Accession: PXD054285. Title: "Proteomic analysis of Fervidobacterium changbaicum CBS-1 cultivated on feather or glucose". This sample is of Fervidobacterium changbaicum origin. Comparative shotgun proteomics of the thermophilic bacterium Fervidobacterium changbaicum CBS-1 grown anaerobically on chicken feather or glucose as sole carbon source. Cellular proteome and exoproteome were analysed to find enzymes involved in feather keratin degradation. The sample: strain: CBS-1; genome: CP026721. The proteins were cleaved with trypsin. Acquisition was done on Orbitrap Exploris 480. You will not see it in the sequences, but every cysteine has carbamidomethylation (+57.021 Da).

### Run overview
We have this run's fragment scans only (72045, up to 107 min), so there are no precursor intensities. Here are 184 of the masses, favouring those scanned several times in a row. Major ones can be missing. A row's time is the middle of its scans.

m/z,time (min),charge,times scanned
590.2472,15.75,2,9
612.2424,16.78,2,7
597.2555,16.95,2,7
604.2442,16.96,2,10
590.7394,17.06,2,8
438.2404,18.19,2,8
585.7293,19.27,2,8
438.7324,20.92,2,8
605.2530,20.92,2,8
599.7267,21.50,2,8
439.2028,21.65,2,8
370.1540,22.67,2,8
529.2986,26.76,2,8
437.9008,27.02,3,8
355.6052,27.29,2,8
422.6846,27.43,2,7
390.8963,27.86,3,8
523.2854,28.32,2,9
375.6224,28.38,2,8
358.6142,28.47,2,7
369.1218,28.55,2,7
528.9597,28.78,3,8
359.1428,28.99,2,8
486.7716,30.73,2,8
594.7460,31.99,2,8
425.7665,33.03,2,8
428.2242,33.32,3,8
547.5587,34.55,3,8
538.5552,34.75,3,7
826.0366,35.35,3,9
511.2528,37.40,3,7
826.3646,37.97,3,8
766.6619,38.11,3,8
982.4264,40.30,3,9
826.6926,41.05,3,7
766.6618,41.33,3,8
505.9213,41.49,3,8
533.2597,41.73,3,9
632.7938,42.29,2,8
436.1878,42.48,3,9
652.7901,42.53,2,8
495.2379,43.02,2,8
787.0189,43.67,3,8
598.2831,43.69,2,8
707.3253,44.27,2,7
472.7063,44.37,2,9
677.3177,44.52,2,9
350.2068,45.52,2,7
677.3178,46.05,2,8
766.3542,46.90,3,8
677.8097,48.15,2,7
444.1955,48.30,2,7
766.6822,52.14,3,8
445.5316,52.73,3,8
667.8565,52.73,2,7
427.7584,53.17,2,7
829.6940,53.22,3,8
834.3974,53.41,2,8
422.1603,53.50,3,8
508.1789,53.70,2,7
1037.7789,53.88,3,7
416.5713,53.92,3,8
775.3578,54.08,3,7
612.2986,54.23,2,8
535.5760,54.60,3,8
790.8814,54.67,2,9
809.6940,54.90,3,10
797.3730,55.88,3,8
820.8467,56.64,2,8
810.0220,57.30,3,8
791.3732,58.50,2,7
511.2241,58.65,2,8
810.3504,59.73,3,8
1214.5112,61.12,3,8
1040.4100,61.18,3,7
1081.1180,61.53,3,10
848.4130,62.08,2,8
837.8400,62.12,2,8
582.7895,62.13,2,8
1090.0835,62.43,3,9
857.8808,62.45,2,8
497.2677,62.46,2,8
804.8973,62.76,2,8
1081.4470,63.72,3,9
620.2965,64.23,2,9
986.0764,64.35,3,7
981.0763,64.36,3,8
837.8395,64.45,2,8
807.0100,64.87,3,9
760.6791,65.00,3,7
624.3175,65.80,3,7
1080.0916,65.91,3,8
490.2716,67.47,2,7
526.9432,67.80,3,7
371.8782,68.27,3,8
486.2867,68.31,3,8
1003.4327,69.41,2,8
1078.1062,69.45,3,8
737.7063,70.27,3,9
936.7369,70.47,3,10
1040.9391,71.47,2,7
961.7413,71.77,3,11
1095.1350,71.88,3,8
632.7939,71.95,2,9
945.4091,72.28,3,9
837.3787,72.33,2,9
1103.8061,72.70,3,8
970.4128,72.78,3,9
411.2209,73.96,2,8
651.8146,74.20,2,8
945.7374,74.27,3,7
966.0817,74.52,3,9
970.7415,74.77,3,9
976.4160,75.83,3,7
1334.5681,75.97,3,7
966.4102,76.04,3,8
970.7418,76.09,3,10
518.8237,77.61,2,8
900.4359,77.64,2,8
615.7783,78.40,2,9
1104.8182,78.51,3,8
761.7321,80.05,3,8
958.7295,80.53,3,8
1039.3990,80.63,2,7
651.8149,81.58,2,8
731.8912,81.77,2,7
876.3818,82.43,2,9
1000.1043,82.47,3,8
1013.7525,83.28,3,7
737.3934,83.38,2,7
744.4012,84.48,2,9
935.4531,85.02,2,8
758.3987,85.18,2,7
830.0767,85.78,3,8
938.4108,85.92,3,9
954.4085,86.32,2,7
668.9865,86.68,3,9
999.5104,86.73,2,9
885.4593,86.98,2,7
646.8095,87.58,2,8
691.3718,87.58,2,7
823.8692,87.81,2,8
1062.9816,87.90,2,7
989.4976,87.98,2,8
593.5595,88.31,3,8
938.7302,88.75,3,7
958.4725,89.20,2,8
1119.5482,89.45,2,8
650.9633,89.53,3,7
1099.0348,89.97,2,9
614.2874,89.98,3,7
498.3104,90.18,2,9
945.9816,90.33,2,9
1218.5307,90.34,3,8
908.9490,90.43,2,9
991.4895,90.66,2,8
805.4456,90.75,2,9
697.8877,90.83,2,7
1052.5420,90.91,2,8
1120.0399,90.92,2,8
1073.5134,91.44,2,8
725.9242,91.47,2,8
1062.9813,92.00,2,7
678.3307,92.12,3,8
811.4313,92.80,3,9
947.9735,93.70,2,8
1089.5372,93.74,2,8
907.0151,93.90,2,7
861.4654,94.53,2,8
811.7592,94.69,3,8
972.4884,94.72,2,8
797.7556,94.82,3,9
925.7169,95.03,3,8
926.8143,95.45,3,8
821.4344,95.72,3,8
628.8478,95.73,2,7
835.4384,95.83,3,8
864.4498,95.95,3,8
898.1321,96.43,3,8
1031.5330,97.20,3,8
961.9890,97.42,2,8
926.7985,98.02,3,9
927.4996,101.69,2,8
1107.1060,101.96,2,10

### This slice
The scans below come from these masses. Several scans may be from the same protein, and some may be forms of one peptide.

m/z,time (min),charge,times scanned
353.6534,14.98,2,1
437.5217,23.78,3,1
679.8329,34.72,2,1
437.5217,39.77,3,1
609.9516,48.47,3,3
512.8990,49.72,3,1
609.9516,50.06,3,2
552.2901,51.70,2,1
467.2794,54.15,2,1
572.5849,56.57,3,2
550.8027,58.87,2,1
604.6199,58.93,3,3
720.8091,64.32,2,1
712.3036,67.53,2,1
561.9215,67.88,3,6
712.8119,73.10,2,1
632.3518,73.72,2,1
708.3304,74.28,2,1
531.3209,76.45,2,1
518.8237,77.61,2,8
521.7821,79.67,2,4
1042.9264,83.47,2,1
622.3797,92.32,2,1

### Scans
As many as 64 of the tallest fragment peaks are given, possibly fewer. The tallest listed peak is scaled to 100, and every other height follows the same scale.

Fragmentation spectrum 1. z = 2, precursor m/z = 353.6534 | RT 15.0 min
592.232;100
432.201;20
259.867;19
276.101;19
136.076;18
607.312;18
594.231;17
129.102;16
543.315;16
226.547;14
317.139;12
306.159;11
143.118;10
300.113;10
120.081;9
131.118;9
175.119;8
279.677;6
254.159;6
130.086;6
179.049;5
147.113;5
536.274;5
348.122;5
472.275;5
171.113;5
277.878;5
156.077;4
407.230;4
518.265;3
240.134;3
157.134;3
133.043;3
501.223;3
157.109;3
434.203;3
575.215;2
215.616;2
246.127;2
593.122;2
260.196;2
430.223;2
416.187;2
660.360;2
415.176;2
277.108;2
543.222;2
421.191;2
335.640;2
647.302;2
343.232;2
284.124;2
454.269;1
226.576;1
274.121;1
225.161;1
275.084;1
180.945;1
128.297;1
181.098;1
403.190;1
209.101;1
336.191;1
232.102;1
Peak identities: nothing assigned
Candidates, best first: no confident match

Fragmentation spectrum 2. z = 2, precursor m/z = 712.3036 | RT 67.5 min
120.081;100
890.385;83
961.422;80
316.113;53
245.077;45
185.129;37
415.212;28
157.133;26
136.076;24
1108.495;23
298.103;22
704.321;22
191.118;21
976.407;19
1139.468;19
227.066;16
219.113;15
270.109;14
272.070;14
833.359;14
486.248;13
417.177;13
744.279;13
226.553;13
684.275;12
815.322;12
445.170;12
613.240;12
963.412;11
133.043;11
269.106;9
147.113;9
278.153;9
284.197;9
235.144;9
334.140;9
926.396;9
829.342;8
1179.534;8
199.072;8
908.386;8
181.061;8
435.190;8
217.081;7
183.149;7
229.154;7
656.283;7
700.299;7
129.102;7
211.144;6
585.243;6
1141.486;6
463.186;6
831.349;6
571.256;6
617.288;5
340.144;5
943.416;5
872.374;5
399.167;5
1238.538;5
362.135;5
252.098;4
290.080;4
Peak identities:
mz,ion
147.113,y1 +K
278.153,y2 +M
415.212,y3 +H
486.248,y4 +A
617.288,y5 +M
704.321,y6 +S
833.359,y7 +E
890.385,y8 +G
961.422,y9 +A
1108.495,y10 +F
1179.534,y11 +A
245.077,b2 +ED
316.113,b3 +A
463.186,b4 +F
129.102,y1-18
872.374,y8-18
943.416,y9-18
227.066,b2-18
298.103,b3-18
445.170,b4-18
217.081,a2
435.190,a4
191.118,internal AF-28
219.113,internal AF
269.106,internal HM
334.140,internal DAF
340.144,internal MAH
120.081,Imm-F
Candidates, best first:
- EDAFAGESMAHMK [99%]
Protein: Rubrerythrin (CBS1_00155, A0ABX5QPG5)

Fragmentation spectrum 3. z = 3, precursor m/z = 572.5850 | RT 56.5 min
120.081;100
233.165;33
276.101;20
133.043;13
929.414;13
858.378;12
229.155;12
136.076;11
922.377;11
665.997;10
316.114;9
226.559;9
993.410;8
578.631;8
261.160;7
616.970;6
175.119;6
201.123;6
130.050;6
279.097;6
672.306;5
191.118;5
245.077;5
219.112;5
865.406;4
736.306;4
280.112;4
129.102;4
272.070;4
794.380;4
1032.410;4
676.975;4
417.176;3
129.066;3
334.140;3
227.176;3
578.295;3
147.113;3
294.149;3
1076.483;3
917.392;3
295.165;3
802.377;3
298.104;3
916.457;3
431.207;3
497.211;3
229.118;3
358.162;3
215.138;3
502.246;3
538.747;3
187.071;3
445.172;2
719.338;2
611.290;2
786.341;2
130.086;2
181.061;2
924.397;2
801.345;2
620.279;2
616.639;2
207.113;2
Peak identities:
mz,ion
147.113,y1 +K
294.149,y2 +M[+15.9949]
431.207,y3 +H
502.246,y4 +A
736.306,y6 +SM[+15.9949]
922.377,y8 +GE
993.410,y9 +A
497.211,y9^2+
261.160,b2 +FL
794.380,b7
129.102,y1-18
130.086,y1-17
929.414,y9-64
1076.483,y10-64
233.165,a2
858.378,parent^2+
129.066,internal AG
187.071,internal DA
191.118,internal AF-28
219.112,internal AF
245.077,internal ED
298.104,internal EDA-18
316.114,internal EDA
334.140,internal DAF
358.162,internal LED
120.081,Imm-F
Candidates, best first:
- FLEDAFAGESM[+15.9949]AHM[+15.9949]K [99%]
Protein: Rubrerythrin (CBS1_00155, A0ABX5QPG5)

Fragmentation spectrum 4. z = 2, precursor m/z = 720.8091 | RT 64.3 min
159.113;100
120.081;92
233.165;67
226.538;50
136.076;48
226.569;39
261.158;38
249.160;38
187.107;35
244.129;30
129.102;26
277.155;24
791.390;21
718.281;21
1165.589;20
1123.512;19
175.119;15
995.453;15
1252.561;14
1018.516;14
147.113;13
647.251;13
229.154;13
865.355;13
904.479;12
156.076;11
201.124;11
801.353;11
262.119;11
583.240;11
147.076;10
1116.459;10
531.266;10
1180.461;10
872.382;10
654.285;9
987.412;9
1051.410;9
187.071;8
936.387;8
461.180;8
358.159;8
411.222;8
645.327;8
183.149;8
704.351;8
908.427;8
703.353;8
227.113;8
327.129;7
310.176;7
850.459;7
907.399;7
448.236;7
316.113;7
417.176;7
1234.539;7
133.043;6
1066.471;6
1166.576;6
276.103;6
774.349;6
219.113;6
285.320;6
Against scan 3, the neutral mass is about 275.13 Da lighter. Recurring here: that scan's b2. Shifted by that mass: that scan's y3 to 156.076 (y1 here), y4 to 227.113 (y2 here), y6 to 461.180 (y4 here), y8 to 647.251 (y6 here), y9 to 718.281 (y7 here).
Peak identities:
mz,ion
156.076,y1 +H
227.113,y2 +A
461.180,y4 +SM[+15.9949]
647.251,y6 +GE
718.281,y7 +A
865.355,y8 +F
936.387,y9 +A
1051.410,y10 +D
1180.461,y11 +E
261.158,b2 +FL
654.285,y7-64
801.353,y8-64
872.382,y9-64
987.412,y10-64
1116.459,y11-64
233.165,a2
316.113,internal EDA
358.159,internal LED
120.081,Imm-F
Candidates, best first:
- FLEDAFAGESM[+15.9949]AH [99%]
Protein: Rubrerythrin (CBS1_00155, A0ABX5QPG5)

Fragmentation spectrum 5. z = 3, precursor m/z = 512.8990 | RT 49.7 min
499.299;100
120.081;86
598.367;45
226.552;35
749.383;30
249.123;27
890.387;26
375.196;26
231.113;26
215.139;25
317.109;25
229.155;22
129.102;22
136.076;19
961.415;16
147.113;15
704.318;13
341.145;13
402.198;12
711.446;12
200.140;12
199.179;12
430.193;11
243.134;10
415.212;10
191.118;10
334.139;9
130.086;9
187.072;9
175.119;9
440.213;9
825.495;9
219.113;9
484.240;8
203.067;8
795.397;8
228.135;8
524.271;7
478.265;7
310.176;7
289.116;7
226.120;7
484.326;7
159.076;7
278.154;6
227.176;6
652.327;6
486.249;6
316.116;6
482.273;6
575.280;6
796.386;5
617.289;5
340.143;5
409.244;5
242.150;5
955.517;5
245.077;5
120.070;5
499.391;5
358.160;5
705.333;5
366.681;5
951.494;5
Compared with scan 2, the neutral mass is about 113.08 Da heavier. The peaks in common include scan 2's y1, y2, y3, y4, y5, y8 and y9. Shifted by that mass: scan 2's b2 to 358.160 (b3 here).
Peak identities:
mz,ion
147.113,y1 +K
278.154,y2 +M
415.212,y3 +H
486.249,y4 +A
617.289,y5 +M
890.387,y8 +GES
961.415,y9 +A
243.134,b2 +LE
358.160,b3 +D
704.318,b7
129.102,y1-18
130.086,y1-17
215.139,a2
316.116,internal EDA
334.139,internal DAF
340.143,internal MAH
120.081,Imm-F
Candidates, best first:
- LEDAFAGESMAHMK [99%]
Protein: Rubrerythrin (CBS1_00155, A0ABX5QPG5)

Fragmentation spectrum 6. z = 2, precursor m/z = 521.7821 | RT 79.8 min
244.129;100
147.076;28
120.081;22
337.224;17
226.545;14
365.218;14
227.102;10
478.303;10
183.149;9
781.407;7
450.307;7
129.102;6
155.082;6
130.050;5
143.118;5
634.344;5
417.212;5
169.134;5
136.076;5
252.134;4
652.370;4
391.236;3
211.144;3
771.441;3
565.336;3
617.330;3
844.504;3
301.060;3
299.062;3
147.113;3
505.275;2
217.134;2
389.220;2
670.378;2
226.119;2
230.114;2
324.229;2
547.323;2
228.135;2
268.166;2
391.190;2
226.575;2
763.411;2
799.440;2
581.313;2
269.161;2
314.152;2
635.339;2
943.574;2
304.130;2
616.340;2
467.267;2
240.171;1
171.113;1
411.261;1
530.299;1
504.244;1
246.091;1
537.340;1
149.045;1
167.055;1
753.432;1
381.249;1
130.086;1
Peak identities:
mz,ion
147.113,y1 +K
478.303,y4 +AIF
565.336,y5 +S
799.440,y7 +AY
244.129,b3 +VSG
129.102,y1-18
130.086,y1-17
547.323,y5-18
226.119,b3-18
120.081,Imm-F
136.076,Imm-Y
Candidates, best first:
- VSGAYSAIFK [35%]

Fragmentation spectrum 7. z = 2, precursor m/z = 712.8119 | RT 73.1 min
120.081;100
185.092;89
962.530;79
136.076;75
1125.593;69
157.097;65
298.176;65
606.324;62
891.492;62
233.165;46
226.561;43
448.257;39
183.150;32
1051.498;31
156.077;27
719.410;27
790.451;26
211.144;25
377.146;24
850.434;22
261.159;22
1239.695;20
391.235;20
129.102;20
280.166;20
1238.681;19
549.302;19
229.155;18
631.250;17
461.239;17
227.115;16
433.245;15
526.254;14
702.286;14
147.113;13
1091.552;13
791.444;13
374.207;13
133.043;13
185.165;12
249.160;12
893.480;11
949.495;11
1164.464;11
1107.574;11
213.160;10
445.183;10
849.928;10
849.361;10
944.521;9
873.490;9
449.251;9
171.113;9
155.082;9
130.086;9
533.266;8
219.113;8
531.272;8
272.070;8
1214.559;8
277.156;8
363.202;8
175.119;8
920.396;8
Against scan 4, the neutral mass is about 15.99 Da lighter. Shared peaks include scan 4's b2, y1 and y2. Moved by the same mass: scan 4's y4 to 445.183, y6 to 631.250, y7 to 702.286, y8 to 849.361, y9 to 920.396.
Peak identities:
mz,ion
156.077,y1 +H
227.115,y2 +A
445.183,y4 +SM
631.250,y6 +GE
702.286,y7 +A
849.361,y8 +F
920.396,y9 +A
1164.464,y11 +ED
261.159,b2 +FL
233.165,a2
120.081,Imm-F
Candidates, best first:
- FLEDAFAGESMAH [95%]
Protein: Rubrerythrin (CBS1_00155, A0ABX5QPG5)

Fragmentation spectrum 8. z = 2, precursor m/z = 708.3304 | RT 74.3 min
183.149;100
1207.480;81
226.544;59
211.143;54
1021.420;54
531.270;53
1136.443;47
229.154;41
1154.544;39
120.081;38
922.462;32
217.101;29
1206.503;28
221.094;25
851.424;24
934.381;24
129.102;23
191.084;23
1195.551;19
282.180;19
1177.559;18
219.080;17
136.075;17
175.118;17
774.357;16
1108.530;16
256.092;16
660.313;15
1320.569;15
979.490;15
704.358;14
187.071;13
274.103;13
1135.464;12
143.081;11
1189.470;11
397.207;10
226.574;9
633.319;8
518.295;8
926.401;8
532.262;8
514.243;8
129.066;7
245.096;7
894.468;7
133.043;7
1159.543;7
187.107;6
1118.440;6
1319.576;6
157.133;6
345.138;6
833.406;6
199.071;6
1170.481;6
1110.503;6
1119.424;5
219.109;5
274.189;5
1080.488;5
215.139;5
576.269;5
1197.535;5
Peak identities:
mz,ion
221.094,y2 +MA
518.295,b4
633.319,b5 +D
704.358,b6 +A
851.424,b7 +F
922.462,b8 +A
979.490,b9 +G
1108.530,b10 +E
1195.551,b11 +S
894.468,a8
120.081,Imm-F
Candidates, best first:
- KFLEDAFAGESMA [99%]
Protein: Rubrerythrin (CBS1_00155, A0ABX5QPG5)

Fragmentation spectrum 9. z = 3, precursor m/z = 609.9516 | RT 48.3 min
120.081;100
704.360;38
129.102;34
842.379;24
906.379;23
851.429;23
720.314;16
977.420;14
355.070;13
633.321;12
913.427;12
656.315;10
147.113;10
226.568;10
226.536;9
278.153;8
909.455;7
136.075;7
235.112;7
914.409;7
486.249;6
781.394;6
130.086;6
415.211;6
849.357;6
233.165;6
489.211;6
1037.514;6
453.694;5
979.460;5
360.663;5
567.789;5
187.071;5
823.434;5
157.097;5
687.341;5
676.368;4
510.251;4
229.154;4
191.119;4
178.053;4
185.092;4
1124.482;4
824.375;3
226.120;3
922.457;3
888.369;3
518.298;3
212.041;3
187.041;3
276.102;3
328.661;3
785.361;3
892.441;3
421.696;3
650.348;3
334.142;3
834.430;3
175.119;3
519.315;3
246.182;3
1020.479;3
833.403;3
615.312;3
Compared with scan 5, this peptide measures about 291.16 Da heavier. Recurring here: that scan's y1, y2, y3 and y4.
Peak identities:
mz,ion
147.113,y1 +K
278.153,y2 +M
415.211,y3 +H
486.249,y4 +A
720.314,y6 +SM[+15.9949]
360.663,y6^2+
849.357,y7 +E
906.379,y8 +G
453.694,y8^2+
977.420,y9 +A
489.211,y9^2+
1124.482,y10 +F
518.298,b4
633.321,b5 +D
704.360,b6 +A
851.429,b7 +F
922.457,b8 +A
129.102,y1-18
130.086,y1-17
235.112,y4-17^2+
656.315,y6-64
328.661,y6-64^2+
785.361,y7-64
842.379,y8-64
888.369,y8-18
421.696,y8-64^2+
615.312,b5-18
676.368,a6
823.434,a7
187.071,internal DA
334.142,internal DAF
120.081,Imm-F
Candidates, best first:
- KFLEDAFAGESM[+15.9949]AHMK [99%]
Protein: Rubrerythrin (CBS1_00155, A0ABX5QPG5)

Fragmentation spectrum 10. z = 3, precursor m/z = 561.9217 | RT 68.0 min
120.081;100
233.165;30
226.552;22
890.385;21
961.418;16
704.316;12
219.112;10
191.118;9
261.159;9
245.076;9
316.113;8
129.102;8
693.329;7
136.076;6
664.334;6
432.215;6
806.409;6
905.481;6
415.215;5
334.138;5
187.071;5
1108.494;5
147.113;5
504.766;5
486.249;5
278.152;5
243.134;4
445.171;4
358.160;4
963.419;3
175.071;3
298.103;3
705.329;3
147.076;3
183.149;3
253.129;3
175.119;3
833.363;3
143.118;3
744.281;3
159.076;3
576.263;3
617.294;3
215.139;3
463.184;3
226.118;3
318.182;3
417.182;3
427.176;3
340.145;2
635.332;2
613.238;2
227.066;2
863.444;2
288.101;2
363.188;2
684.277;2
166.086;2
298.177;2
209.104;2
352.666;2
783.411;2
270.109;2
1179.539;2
Relative to scan 3, the neutral mass is about 31.99 Da lighter. The peaks in common include that scan's b2 and y1. Shifted by that mass: that scan's y6 to 704.316, y8 to 890.385, y9 to 961.418.
Peak identities:
mz,ion
147.113,y1 +K
278.152,y2 +M
415.215,y3 +H
486.249,y4 +A
617.294,y5 +M
704.316,y6 +S
352.666,y6^2+
833.363,y7 +E
417.182,y7^2+
890.385,y8 +G
961.418,y9 +A
1108.494,y10 +F
1179.539,y11 +A
261.159,b2 +FL
576.263,b5 +EDA
129.102,y1-18
705.329,b6-18
233.165,a2
159.076,internal DA-28
187.071,internal DA
191.118,internal AF-28
209.104,internal AH
215.139,internal LE-28
219.112,internal AF
227.066,internal ED-18
243.134,internal LE
245.076,internal ED
298.103,internal EDA-18
316.113,internal EDA
334.138,internal DAF
340.145,internal MAH
358.160,internal LED
427.176,internal SMAH
463.184,internal EDAF
120.081,Imm-F
Candidates, best first:
- FLEDAFAGESMAHMK [99%]
Protein: Rubrerythrin (CBS1_00155, A0ABX5QPG5)

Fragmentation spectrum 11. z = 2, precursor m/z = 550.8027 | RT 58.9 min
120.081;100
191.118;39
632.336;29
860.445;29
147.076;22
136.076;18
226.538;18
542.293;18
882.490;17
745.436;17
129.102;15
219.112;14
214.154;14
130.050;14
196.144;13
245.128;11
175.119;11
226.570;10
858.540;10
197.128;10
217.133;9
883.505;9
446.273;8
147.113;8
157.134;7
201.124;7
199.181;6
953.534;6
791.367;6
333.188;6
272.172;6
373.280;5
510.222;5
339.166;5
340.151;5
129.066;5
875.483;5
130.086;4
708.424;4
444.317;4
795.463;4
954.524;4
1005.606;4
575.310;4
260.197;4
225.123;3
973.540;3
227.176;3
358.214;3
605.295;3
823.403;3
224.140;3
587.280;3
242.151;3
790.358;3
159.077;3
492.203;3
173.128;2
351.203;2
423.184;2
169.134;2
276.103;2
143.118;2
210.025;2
Peak identities:
mz,ion
147.113,y1 +K
260.197,y2 +L
373.280,y3 +L
444.317,y4 +A
708.424,y6 +TY
795.463,y7 +S
882.490,y8 +S
953.534,y9 +A
219.112,b2 +FA
129.102,y1-18
130.086,y1-17
823.403,b8-18
191.118,a2
542.293,parent-17^2+
159.077,internal AS
199.181,internal LL-28
227.176,internal LL
423.184,internal STYA
120.081,Imm-F
136.076,Imm-Y
Candidates, best first:
- FASSTYALLK [99%]
Protein: DUF3883 domain-containing protein (CBS1_05165, A0ABX5QRZ6)

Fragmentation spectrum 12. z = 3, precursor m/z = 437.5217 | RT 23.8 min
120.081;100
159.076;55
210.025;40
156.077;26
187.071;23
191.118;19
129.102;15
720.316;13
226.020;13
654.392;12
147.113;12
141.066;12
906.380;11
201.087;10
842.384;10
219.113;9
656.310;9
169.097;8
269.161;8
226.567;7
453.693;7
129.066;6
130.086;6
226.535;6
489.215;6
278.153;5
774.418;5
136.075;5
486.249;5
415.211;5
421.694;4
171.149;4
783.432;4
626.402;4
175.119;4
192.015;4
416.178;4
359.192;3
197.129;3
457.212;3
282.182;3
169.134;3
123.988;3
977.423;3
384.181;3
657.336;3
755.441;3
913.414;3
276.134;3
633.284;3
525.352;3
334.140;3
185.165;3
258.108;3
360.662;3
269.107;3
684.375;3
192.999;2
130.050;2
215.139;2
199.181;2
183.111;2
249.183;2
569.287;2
Relative to scan 9, the neutral mass is about 517.29 Da lighter. Recurring here: that scan's y3, y4, y6, y6^2+, y8, y8^2+, y9 and y9^2+. Moved by the same mass: that scan's b6 to 187.071 (b2 here), b7 to 334.140 (b3 here).
Peak identities:
mz,ion
147.113,y1 +K
278.153,y2 +M
415.211,y3 +H
486.249,y4 +A
633.284,y5 +M[+15.9949]
720.316,y6 +S
360.662,y6^2+
906.380,y8 +GE
453.693,y8^2+
977.423,y9 +A
489.215,y9^2+
187.071,b2 +DA
334.140,b3 +F
129.102,y1-18
130.086,y1-17
569.287,y5-64
416.178,y7-18^2+
842.384,y8-64
421.694,y8-64^2+
913.414,y9-64
457.212,y9-64^2+
159.076,a2
129.066,internal AG
191.118,internal AF-28
219.113,internal AF
258.108,internal AGE
269.107,internal HM
276.134,internal FAG
120.081,Imm-F
Candidates, best first:
- DAFAGESM[+15.9949]AHMK [99%]
Protein: Rubrerythrin (CBS1_00155, A0ABX5QPG5)

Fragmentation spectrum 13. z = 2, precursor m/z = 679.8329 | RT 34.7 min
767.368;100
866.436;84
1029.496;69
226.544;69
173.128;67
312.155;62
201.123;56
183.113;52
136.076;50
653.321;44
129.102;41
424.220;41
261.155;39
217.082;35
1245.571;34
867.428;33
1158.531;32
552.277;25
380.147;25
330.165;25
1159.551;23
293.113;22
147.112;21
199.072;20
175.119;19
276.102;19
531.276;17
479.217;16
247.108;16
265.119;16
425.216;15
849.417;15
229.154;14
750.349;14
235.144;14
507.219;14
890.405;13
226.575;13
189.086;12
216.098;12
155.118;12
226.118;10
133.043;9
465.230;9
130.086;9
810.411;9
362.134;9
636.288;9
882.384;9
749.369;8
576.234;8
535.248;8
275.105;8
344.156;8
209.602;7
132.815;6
Peak identities:
mz,ion
147.112,y1 +K
261.155,y2 +N
424.220,y3 +Y
552.277,y4 +Q
653.321,y5 +T
767.368,y6 +N
866.436,y7 +V
1029.496,y8 +Y
1158.531,y9 +E
1245.571,y10 +S
201.123,b2 +LS
330.165,b3 +E
129.102,y1-18
130.086,y1-17
535.248,y4-17
849.417,y7-17
183.113,b2-18
312.155,b3-18
173.128,a2
189.086,internal SE-28
199.072,internal SE-18
216.098,internal NT
217.082,internal SE
265.119,internal EY-28
293.113,internal EY
344.156,internal NTQ
362.134,internal SEY-18
380.147,internal SEY
507.219,internal NTQY
136.076,Imm-Y
Candidates, best first:
- LSEYVNTQYNK [99%]
Protein: DUF3883 domain-containing protein (CBS1_05165, A0ABX5QRZ6)

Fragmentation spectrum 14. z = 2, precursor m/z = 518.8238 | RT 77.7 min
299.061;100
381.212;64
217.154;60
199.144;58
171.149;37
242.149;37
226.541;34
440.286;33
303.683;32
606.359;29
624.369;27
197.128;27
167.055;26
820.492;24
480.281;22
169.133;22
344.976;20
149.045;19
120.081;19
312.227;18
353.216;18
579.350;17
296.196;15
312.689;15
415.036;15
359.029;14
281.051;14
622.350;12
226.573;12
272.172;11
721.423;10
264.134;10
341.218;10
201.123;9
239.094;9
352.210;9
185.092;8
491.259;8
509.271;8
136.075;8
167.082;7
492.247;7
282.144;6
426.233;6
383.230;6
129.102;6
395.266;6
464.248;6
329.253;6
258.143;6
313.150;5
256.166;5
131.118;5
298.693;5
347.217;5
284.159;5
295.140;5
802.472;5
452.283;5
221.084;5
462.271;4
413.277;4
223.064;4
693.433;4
Peak identities:
mz,ion
413.277,y4
624.369,b6
721.423,b7 +P
395.266,y4-18
606.359,b6-18
693.433,a7
Candidates, best first:
- QVVPISPAII [30%]
Protein: DUF3883 domain-containing protein (CBS1_05165, A0ABX5QRZ6), if the peptide is right

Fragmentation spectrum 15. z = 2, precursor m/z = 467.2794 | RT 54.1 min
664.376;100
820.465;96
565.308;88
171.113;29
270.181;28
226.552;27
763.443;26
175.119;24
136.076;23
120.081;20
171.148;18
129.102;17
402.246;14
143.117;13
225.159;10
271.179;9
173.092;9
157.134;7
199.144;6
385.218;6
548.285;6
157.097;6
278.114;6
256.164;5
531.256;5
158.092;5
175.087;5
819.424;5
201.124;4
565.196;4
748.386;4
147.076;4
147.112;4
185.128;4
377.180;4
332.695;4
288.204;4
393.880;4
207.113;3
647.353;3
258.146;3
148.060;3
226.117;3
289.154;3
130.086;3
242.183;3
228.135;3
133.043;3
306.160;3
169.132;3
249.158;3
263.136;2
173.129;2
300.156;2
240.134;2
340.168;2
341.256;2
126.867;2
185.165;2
Peak identities:
mz,ion
175.119,y1 +R
288.204,y2 +L
402.246,y3 +N
565.308,y4 +Y
664.376,y5 +V
332.695,y5^2+
763.443,y6 +V
820.465,y7 +G
171.113,b2 +LG
270.181,b3 +V
158.092,y1-17
271.179,y2-17
385.218,y3-17
548.285,y4-17
647.353,y5-17
143.117,a2
242.183,a3
129.102,internal GV-28
157.097,internal GV
171.148,internal VV-28
199.144,internal VV
228.135,internal NL
256.164,internal GVV
278.114,internal YN
377.180,internal VYN
136.076,Imm-Y
Candidates, best first:
- LGVVYNLR [99%]
Protein: Tetratricopeptide repeat protein (CBS1_06440, A0ABX5QSB0)

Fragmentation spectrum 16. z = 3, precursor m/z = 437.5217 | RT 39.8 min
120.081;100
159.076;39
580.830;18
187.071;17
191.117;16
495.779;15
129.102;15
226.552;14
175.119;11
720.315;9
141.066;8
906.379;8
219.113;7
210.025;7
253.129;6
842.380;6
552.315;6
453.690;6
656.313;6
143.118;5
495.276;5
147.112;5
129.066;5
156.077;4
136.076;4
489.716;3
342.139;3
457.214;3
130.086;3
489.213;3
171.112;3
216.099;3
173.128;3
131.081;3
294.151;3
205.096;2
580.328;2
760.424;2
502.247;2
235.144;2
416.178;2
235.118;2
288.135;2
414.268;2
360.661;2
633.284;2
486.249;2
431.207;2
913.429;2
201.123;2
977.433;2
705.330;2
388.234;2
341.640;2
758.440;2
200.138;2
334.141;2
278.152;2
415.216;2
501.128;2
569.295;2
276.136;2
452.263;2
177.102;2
Peak identities:
mz,ion
147.112,y1 +K
278.152,y2 +M
415.216,y3 +H
486.249,y4 +A
633.284,y5 +M[+15.9949]
720.315,y6 +S
360.661,y6^2+
906.379,y8 +GE
453.690,y8^2+
489.213,y9^2+ +A
187.071,b2 +DA
334.141,b3 +F
129.102,y1-18
130.086,y1-17
235.118,y4-17^2+
656.313,y6-64
416.178,y7-18^2+
842.380,y8-64
457.214,y9-64^2+
159.076,a2
129.066,internal AG
191.117,internal AF-28
219.113,internal AF
276.136,internal FAG
120.081,Imm-F
489.716,y9^2+ isotope
Candidates, best first:
- DAFAGESM[+15.9949]AHMK [50%]
- DAFAGESMAHM[+15.9949]K [50%]
Localization is not certain.
Protein: Rubrerythrin (CBS1_00155, A0ABX5QPG5)

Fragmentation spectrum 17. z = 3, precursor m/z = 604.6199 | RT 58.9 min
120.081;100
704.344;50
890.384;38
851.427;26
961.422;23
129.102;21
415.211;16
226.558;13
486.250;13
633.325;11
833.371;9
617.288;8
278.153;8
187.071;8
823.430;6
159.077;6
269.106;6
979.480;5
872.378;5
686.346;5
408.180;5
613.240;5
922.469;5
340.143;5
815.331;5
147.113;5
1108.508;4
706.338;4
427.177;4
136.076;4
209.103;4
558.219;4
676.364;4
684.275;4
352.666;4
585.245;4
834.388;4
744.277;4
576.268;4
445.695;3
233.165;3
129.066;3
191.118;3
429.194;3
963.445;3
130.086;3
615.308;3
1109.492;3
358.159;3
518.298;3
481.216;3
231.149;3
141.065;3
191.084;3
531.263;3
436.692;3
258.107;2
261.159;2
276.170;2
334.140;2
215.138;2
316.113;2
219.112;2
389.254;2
Against scan 9, this peptide measures about 16.00 Da lighter. The peaks in common include scan 9's b4, b5, b7, b8, y1, y2, y3 and y4. Shifted by that mass, divided by the ion's charge: that scan's y6^2+ to 352.666, y7 to 833.371, y8 to 890.384, y8^2+ to 445.695, y9 to 961.422.
Peak identities:
mz,ion
147.113,y1 +K
278.153,y2 +M
415.211,y3 +H
486.250,y4 +A
617.288,y5 +M
352.666,y6^2+ +S
833.371,y7 +E
890.384,y8 +G
445.695,y8^2+
961.422,y9 +A
481.216,y9^2+
276.170,b2 +KF
389.254,b3 +L
518.298,b4 +E
633.325,b5 +D
851.427,b7 +AF
922.469,b8 +A
979.480,b9 +G
129.102,y1-18
130.086,y1-17
408.180,y7-18^2+
872.378,y8-18
436.692,y8-18^2+
615.308,b5-18
686.346,b6-18
823.430,a7
129.066,internal AG
159.077,internal DA-28
187.071,internal DA
191.118,internal AF-28
209.103,internal AH
219.112,internal AF
233.165,internal FL-28
258.107,internal AGE
261.159,internal FL
269.106,internal HM
316.113,internal EDA
334.140,internal DAF
340.143,internal MAH
358.159,internal LED
427.177,internal SMAH
429.194,internal LEDA
120.081,Imm-F
Candidates, best first:
- KFLEDAFAGESMAHMK [99%]
Protein: Rubrerythrin (CBS1_00155, A0ABX5QPG5)

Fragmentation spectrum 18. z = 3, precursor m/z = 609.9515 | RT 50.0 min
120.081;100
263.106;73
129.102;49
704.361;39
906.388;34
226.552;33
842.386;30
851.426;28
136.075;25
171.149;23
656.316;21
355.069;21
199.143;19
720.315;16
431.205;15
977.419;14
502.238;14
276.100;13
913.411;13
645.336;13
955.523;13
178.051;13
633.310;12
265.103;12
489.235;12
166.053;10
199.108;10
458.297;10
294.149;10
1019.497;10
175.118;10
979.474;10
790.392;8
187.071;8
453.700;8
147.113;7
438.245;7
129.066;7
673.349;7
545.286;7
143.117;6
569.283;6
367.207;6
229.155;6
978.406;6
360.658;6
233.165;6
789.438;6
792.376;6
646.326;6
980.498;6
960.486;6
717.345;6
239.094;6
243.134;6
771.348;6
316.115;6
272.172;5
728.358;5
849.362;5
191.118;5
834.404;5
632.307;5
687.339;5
Same precursor as scan 9, but 2 min later. A modification may sit on another residue here, which would move the fragments between the two sites. The peaks in common include that scan's b7, y1, y6, y6^2+, y7, y8, y8^2+ and y9.
Peak identities:
mz,ion
147.113,y1 +K
294.149,y2 +M[+15.9949]
431.205,y3 +H
502.238,y4 +A
720.315,y6 +SM
360.658,y6^2+
849.362,y7 +E
906.388,y8 +G
453.700,y8^2+
977.419,y9 +A
704.361,b6
851.426,b7 +F
979.474,b9 +AG
129.102,y1-18
367.207,y3-64
438.245,y4-64
569.283,y5-64
656.316,y6-64
842.386,y8-64
687.339,b6-17
834.404,b7-17
316.115,internal EDA
120.081,Imm-F
Candidates, best first:
- KFLEDAFAGESMAHM[+15.9949]K [99%]
Protein: Rubrerythrin (CBS1_00155, A0ABX5QPG5)

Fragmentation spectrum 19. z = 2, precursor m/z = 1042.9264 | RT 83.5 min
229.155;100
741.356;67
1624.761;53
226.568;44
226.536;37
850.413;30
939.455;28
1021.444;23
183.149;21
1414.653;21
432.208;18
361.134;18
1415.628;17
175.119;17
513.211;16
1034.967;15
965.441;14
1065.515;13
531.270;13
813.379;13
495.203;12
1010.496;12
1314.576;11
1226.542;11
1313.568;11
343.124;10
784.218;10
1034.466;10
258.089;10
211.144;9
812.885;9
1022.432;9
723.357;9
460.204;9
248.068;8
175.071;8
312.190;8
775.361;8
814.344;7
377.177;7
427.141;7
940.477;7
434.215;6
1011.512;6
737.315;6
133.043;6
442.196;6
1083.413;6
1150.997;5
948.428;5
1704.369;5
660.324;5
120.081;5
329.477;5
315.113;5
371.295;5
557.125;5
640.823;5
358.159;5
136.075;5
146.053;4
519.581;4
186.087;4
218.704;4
Peak identities: nothing assigned
Candidates, best first: none found

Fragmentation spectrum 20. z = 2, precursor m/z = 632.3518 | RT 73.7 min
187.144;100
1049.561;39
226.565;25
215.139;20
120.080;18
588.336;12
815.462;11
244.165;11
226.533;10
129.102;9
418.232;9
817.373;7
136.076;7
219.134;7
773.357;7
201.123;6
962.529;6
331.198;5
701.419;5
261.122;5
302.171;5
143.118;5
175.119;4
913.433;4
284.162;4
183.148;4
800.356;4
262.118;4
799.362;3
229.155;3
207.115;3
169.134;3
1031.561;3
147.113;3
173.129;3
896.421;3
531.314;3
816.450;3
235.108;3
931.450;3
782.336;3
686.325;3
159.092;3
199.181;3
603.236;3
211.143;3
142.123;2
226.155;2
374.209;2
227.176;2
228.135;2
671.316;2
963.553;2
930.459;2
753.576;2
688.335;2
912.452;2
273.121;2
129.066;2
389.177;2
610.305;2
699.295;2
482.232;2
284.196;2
Peak identities:
mz,ion
147.113,y1 +K
244.165,y2 +P
331.198,y3 +S
418.232,y4 +S
531.314,y5 +I
588.336,y6 +G
701.419,y7 +L
815.462,y8 +N
962.529,y9 +F
1049.561,y10 +S
215.139,b2 +TI
302.171,b3 +S
129.102,y1-18
226.155,y2-18
1031.561,y10-18
284.162,b3-18
187.144,a2
173.129,internal IS-28
201.123,internal IS
228.135,internal NL
235.108,internal SF
262.118,internal FN
284.196,internal LGI
120.080,Imm-F
Candidates, best first:
- TISFNLGISSPK [99%]
Protein: DUF3883 domain-containing protein (CBS1_05165, A0ABX5QRZ6)

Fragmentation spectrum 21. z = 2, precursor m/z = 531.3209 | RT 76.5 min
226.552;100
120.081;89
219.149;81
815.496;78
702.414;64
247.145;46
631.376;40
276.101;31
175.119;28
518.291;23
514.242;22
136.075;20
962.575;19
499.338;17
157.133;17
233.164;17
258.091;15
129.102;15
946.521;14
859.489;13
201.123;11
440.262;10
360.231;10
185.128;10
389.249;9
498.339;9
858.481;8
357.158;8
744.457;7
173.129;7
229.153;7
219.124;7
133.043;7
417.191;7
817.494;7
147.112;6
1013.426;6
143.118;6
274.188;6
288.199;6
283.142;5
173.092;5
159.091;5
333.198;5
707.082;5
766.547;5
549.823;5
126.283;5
Peak identities:
mz,ion
175.119,y1 +R
288.199,y2 +I
389.249,y3 +T
518.291,y4 +E
631.376,y5 +I
702.414,y6 +A
815.496,y7 +L
962.575,y8 +F
247.145,b2 +VF
360.231,b3 +L
219.149,a2
157.133,internal LA-28
185.128,internal LA
120.081,Imm-F
Candidates, best first:
- VFLAIETIR [99%]
Protein: DUF3883 domain-containing protein (CBS1_05165, A0ABX5QRZ6)

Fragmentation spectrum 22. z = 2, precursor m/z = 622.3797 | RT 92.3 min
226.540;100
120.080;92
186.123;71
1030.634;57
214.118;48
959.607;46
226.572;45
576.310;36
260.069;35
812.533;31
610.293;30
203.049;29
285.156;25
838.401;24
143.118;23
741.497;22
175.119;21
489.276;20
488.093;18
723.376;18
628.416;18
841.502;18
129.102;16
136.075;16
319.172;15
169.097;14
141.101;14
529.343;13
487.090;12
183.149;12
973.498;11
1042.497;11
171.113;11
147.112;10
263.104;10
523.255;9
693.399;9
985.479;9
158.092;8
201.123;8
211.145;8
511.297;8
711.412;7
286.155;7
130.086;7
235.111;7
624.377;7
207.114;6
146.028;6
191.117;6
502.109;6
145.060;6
Peak identities:
mz,ion
175.119,y1 +R
529.343,y4 +ILQ
628.416,y5 +V
741.497,y6 +L
812.533,y7 +A
959.607,y8 +F
1030.634,y9 +A
214.118,b2 +NV
285.156,b3 +A
158.092,y1-17
286.155,y2-17
186.123,a2
143.118,internal VA-28
171.113,internal VA
120.080,Imm-F
Candidates, best first:
- NVAFALVILQR [99%]
Protein: DUF3883 domain-containing protein (CBS1_05165, A0ABX5QRZ6)

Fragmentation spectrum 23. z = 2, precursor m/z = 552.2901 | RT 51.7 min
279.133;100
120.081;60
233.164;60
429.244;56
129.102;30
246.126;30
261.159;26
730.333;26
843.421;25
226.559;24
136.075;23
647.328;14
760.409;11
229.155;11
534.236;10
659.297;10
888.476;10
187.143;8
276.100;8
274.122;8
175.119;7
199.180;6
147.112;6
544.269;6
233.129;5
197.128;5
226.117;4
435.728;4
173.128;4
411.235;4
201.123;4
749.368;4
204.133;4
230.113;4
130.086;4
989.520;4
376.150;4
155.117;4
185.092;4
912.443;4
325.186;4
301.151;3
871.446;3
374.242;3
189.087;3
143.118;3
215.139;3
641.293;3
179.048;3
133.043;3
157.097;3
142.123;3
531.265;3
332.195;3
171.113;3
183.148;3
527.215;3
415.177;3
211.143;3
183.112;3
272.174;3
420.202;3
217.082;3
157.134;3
Peak identities:
mz,ion
147.112,y1 +K
204.133,y2 +G
332.195,y4 +GA
429.244,y5 +P
544.269,y6 +D
659.297,y7 +D
730.333,y8 +A
843.421,y9 +I
261.159,b2 +FL
374.242,b3 +I
129.102,y1-18
130.086,y1-17
641.293,y7-18
233.164,a2
226.117,internal PGA
120.081,Imm-F
Candidates, best first:
- FLIADDPGAGK [99%]
Protein: DUF3883 domain-containing protein (CBS1_05165, A0ABX5QRZ6)

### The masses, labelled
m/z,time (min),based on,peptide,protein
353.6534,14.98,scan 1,unknown,-
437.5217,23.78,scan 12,DAFAGESM[+15.9949]AHMK,Rubrerythrin (A0ABX5QPG5)
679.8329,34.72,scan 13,LSEYVNTQYNK,DUF3883 domain-containing protein (A0ABX5QRZ6)
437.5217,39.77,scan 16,DAFAGESM[+15.9949]AHMK (site uncertain),Rubrerythrin (A0ABX5QPG5)
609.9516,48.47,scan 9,KFLEDAFAGESM[+15.9949]AHMK,Rubrerythrin (A0ABX5QPG5)
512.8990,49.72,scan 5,LEDAFAGESMAHMK,Rubrerythrin (A0ABX5QPG5)
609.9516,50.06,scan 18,KFLEDAFAGESMAHM[+15.9949]K,Rubrerythrin (A0ABX5QPG5)
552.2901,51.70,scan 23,FLIADDPGAGK,DUF3883 domain-containing protein (A0ABX5QRZ6)
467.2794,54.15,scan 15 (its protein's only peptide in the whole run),LGVVYNLR,Tetratricopeptide repeat protein (A0ABX5QSB0) (rests on one peptide)
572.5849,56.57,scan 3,FLEDAFAGESM[+15.9949]AHM[+15.9949]K,Rubrerythrin (A0ABX5QPG5)
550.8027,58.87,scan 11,FASSTYALLK,DUF3883 domain-containing protein (A0ABX5QRZ6)
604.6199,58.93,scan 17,KFLEDAFAGESMAHMK,Rubrerythrin (A0ABX5QPG5)
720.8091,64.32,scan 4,FLEDAFAGESM[+15.9949]AH,Rubrerythrin (A0ABX5QPG5)
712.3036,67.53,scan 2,EDAFAGESMAHMK,Rubrerythrin (A0ABX5QPG5)
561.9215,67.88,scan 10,FLEDAFAGESMAHMK,Rubrerythrin (A0ABX5QPG5)
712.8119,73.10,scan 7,FLEDAFAGESMAH,Rubrerythrin (A0ABX5QPG5)
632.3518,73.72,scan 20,TISFNLGISSPK,DUF3883 domain-containing protein (A0ABX5QRZ6)
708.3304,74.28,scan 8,KFLEDAFAGESMA,Rubrerythrin (A0ABX5QPG5)
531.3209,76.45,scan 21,VFLAIETIR,DUF3883 domain-containing protein (A0ABX5QRZ6)
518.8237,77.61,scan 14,QVVPISPAII (only a guess),"DUF3883 domain-containing protein (A0ABX5QRZ6), if the peptide is right"
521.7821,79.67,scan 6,VSGAYSAIFK (only a guess),-
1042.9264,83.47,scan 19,unknown,-
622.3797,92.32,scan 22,NVAFALVILQR,DUF3883 domain-containing protein (A0ABX5QRZ6)

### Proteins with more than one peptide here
- Scans 2, 3, 4, 5, 7, 8, 9, 10, 12, 16, 17 and 18: 7 peptides of Rubrerythrin (CBS1_00155, A0ABX5QPG5). These scans cover residues 7-22 of its 167 residues.
- Scans 11, 13, 20, 21, 22 and 23: 6 peptides of DUF3883 domain-containing protein (CBS1_05165, A0ABX5QRZ6). These scans cover residues 76-84, 124-134, 330-341, 349-359, 368-378 and 380-389 of its 1116 residues. Scan 14 may belong here too.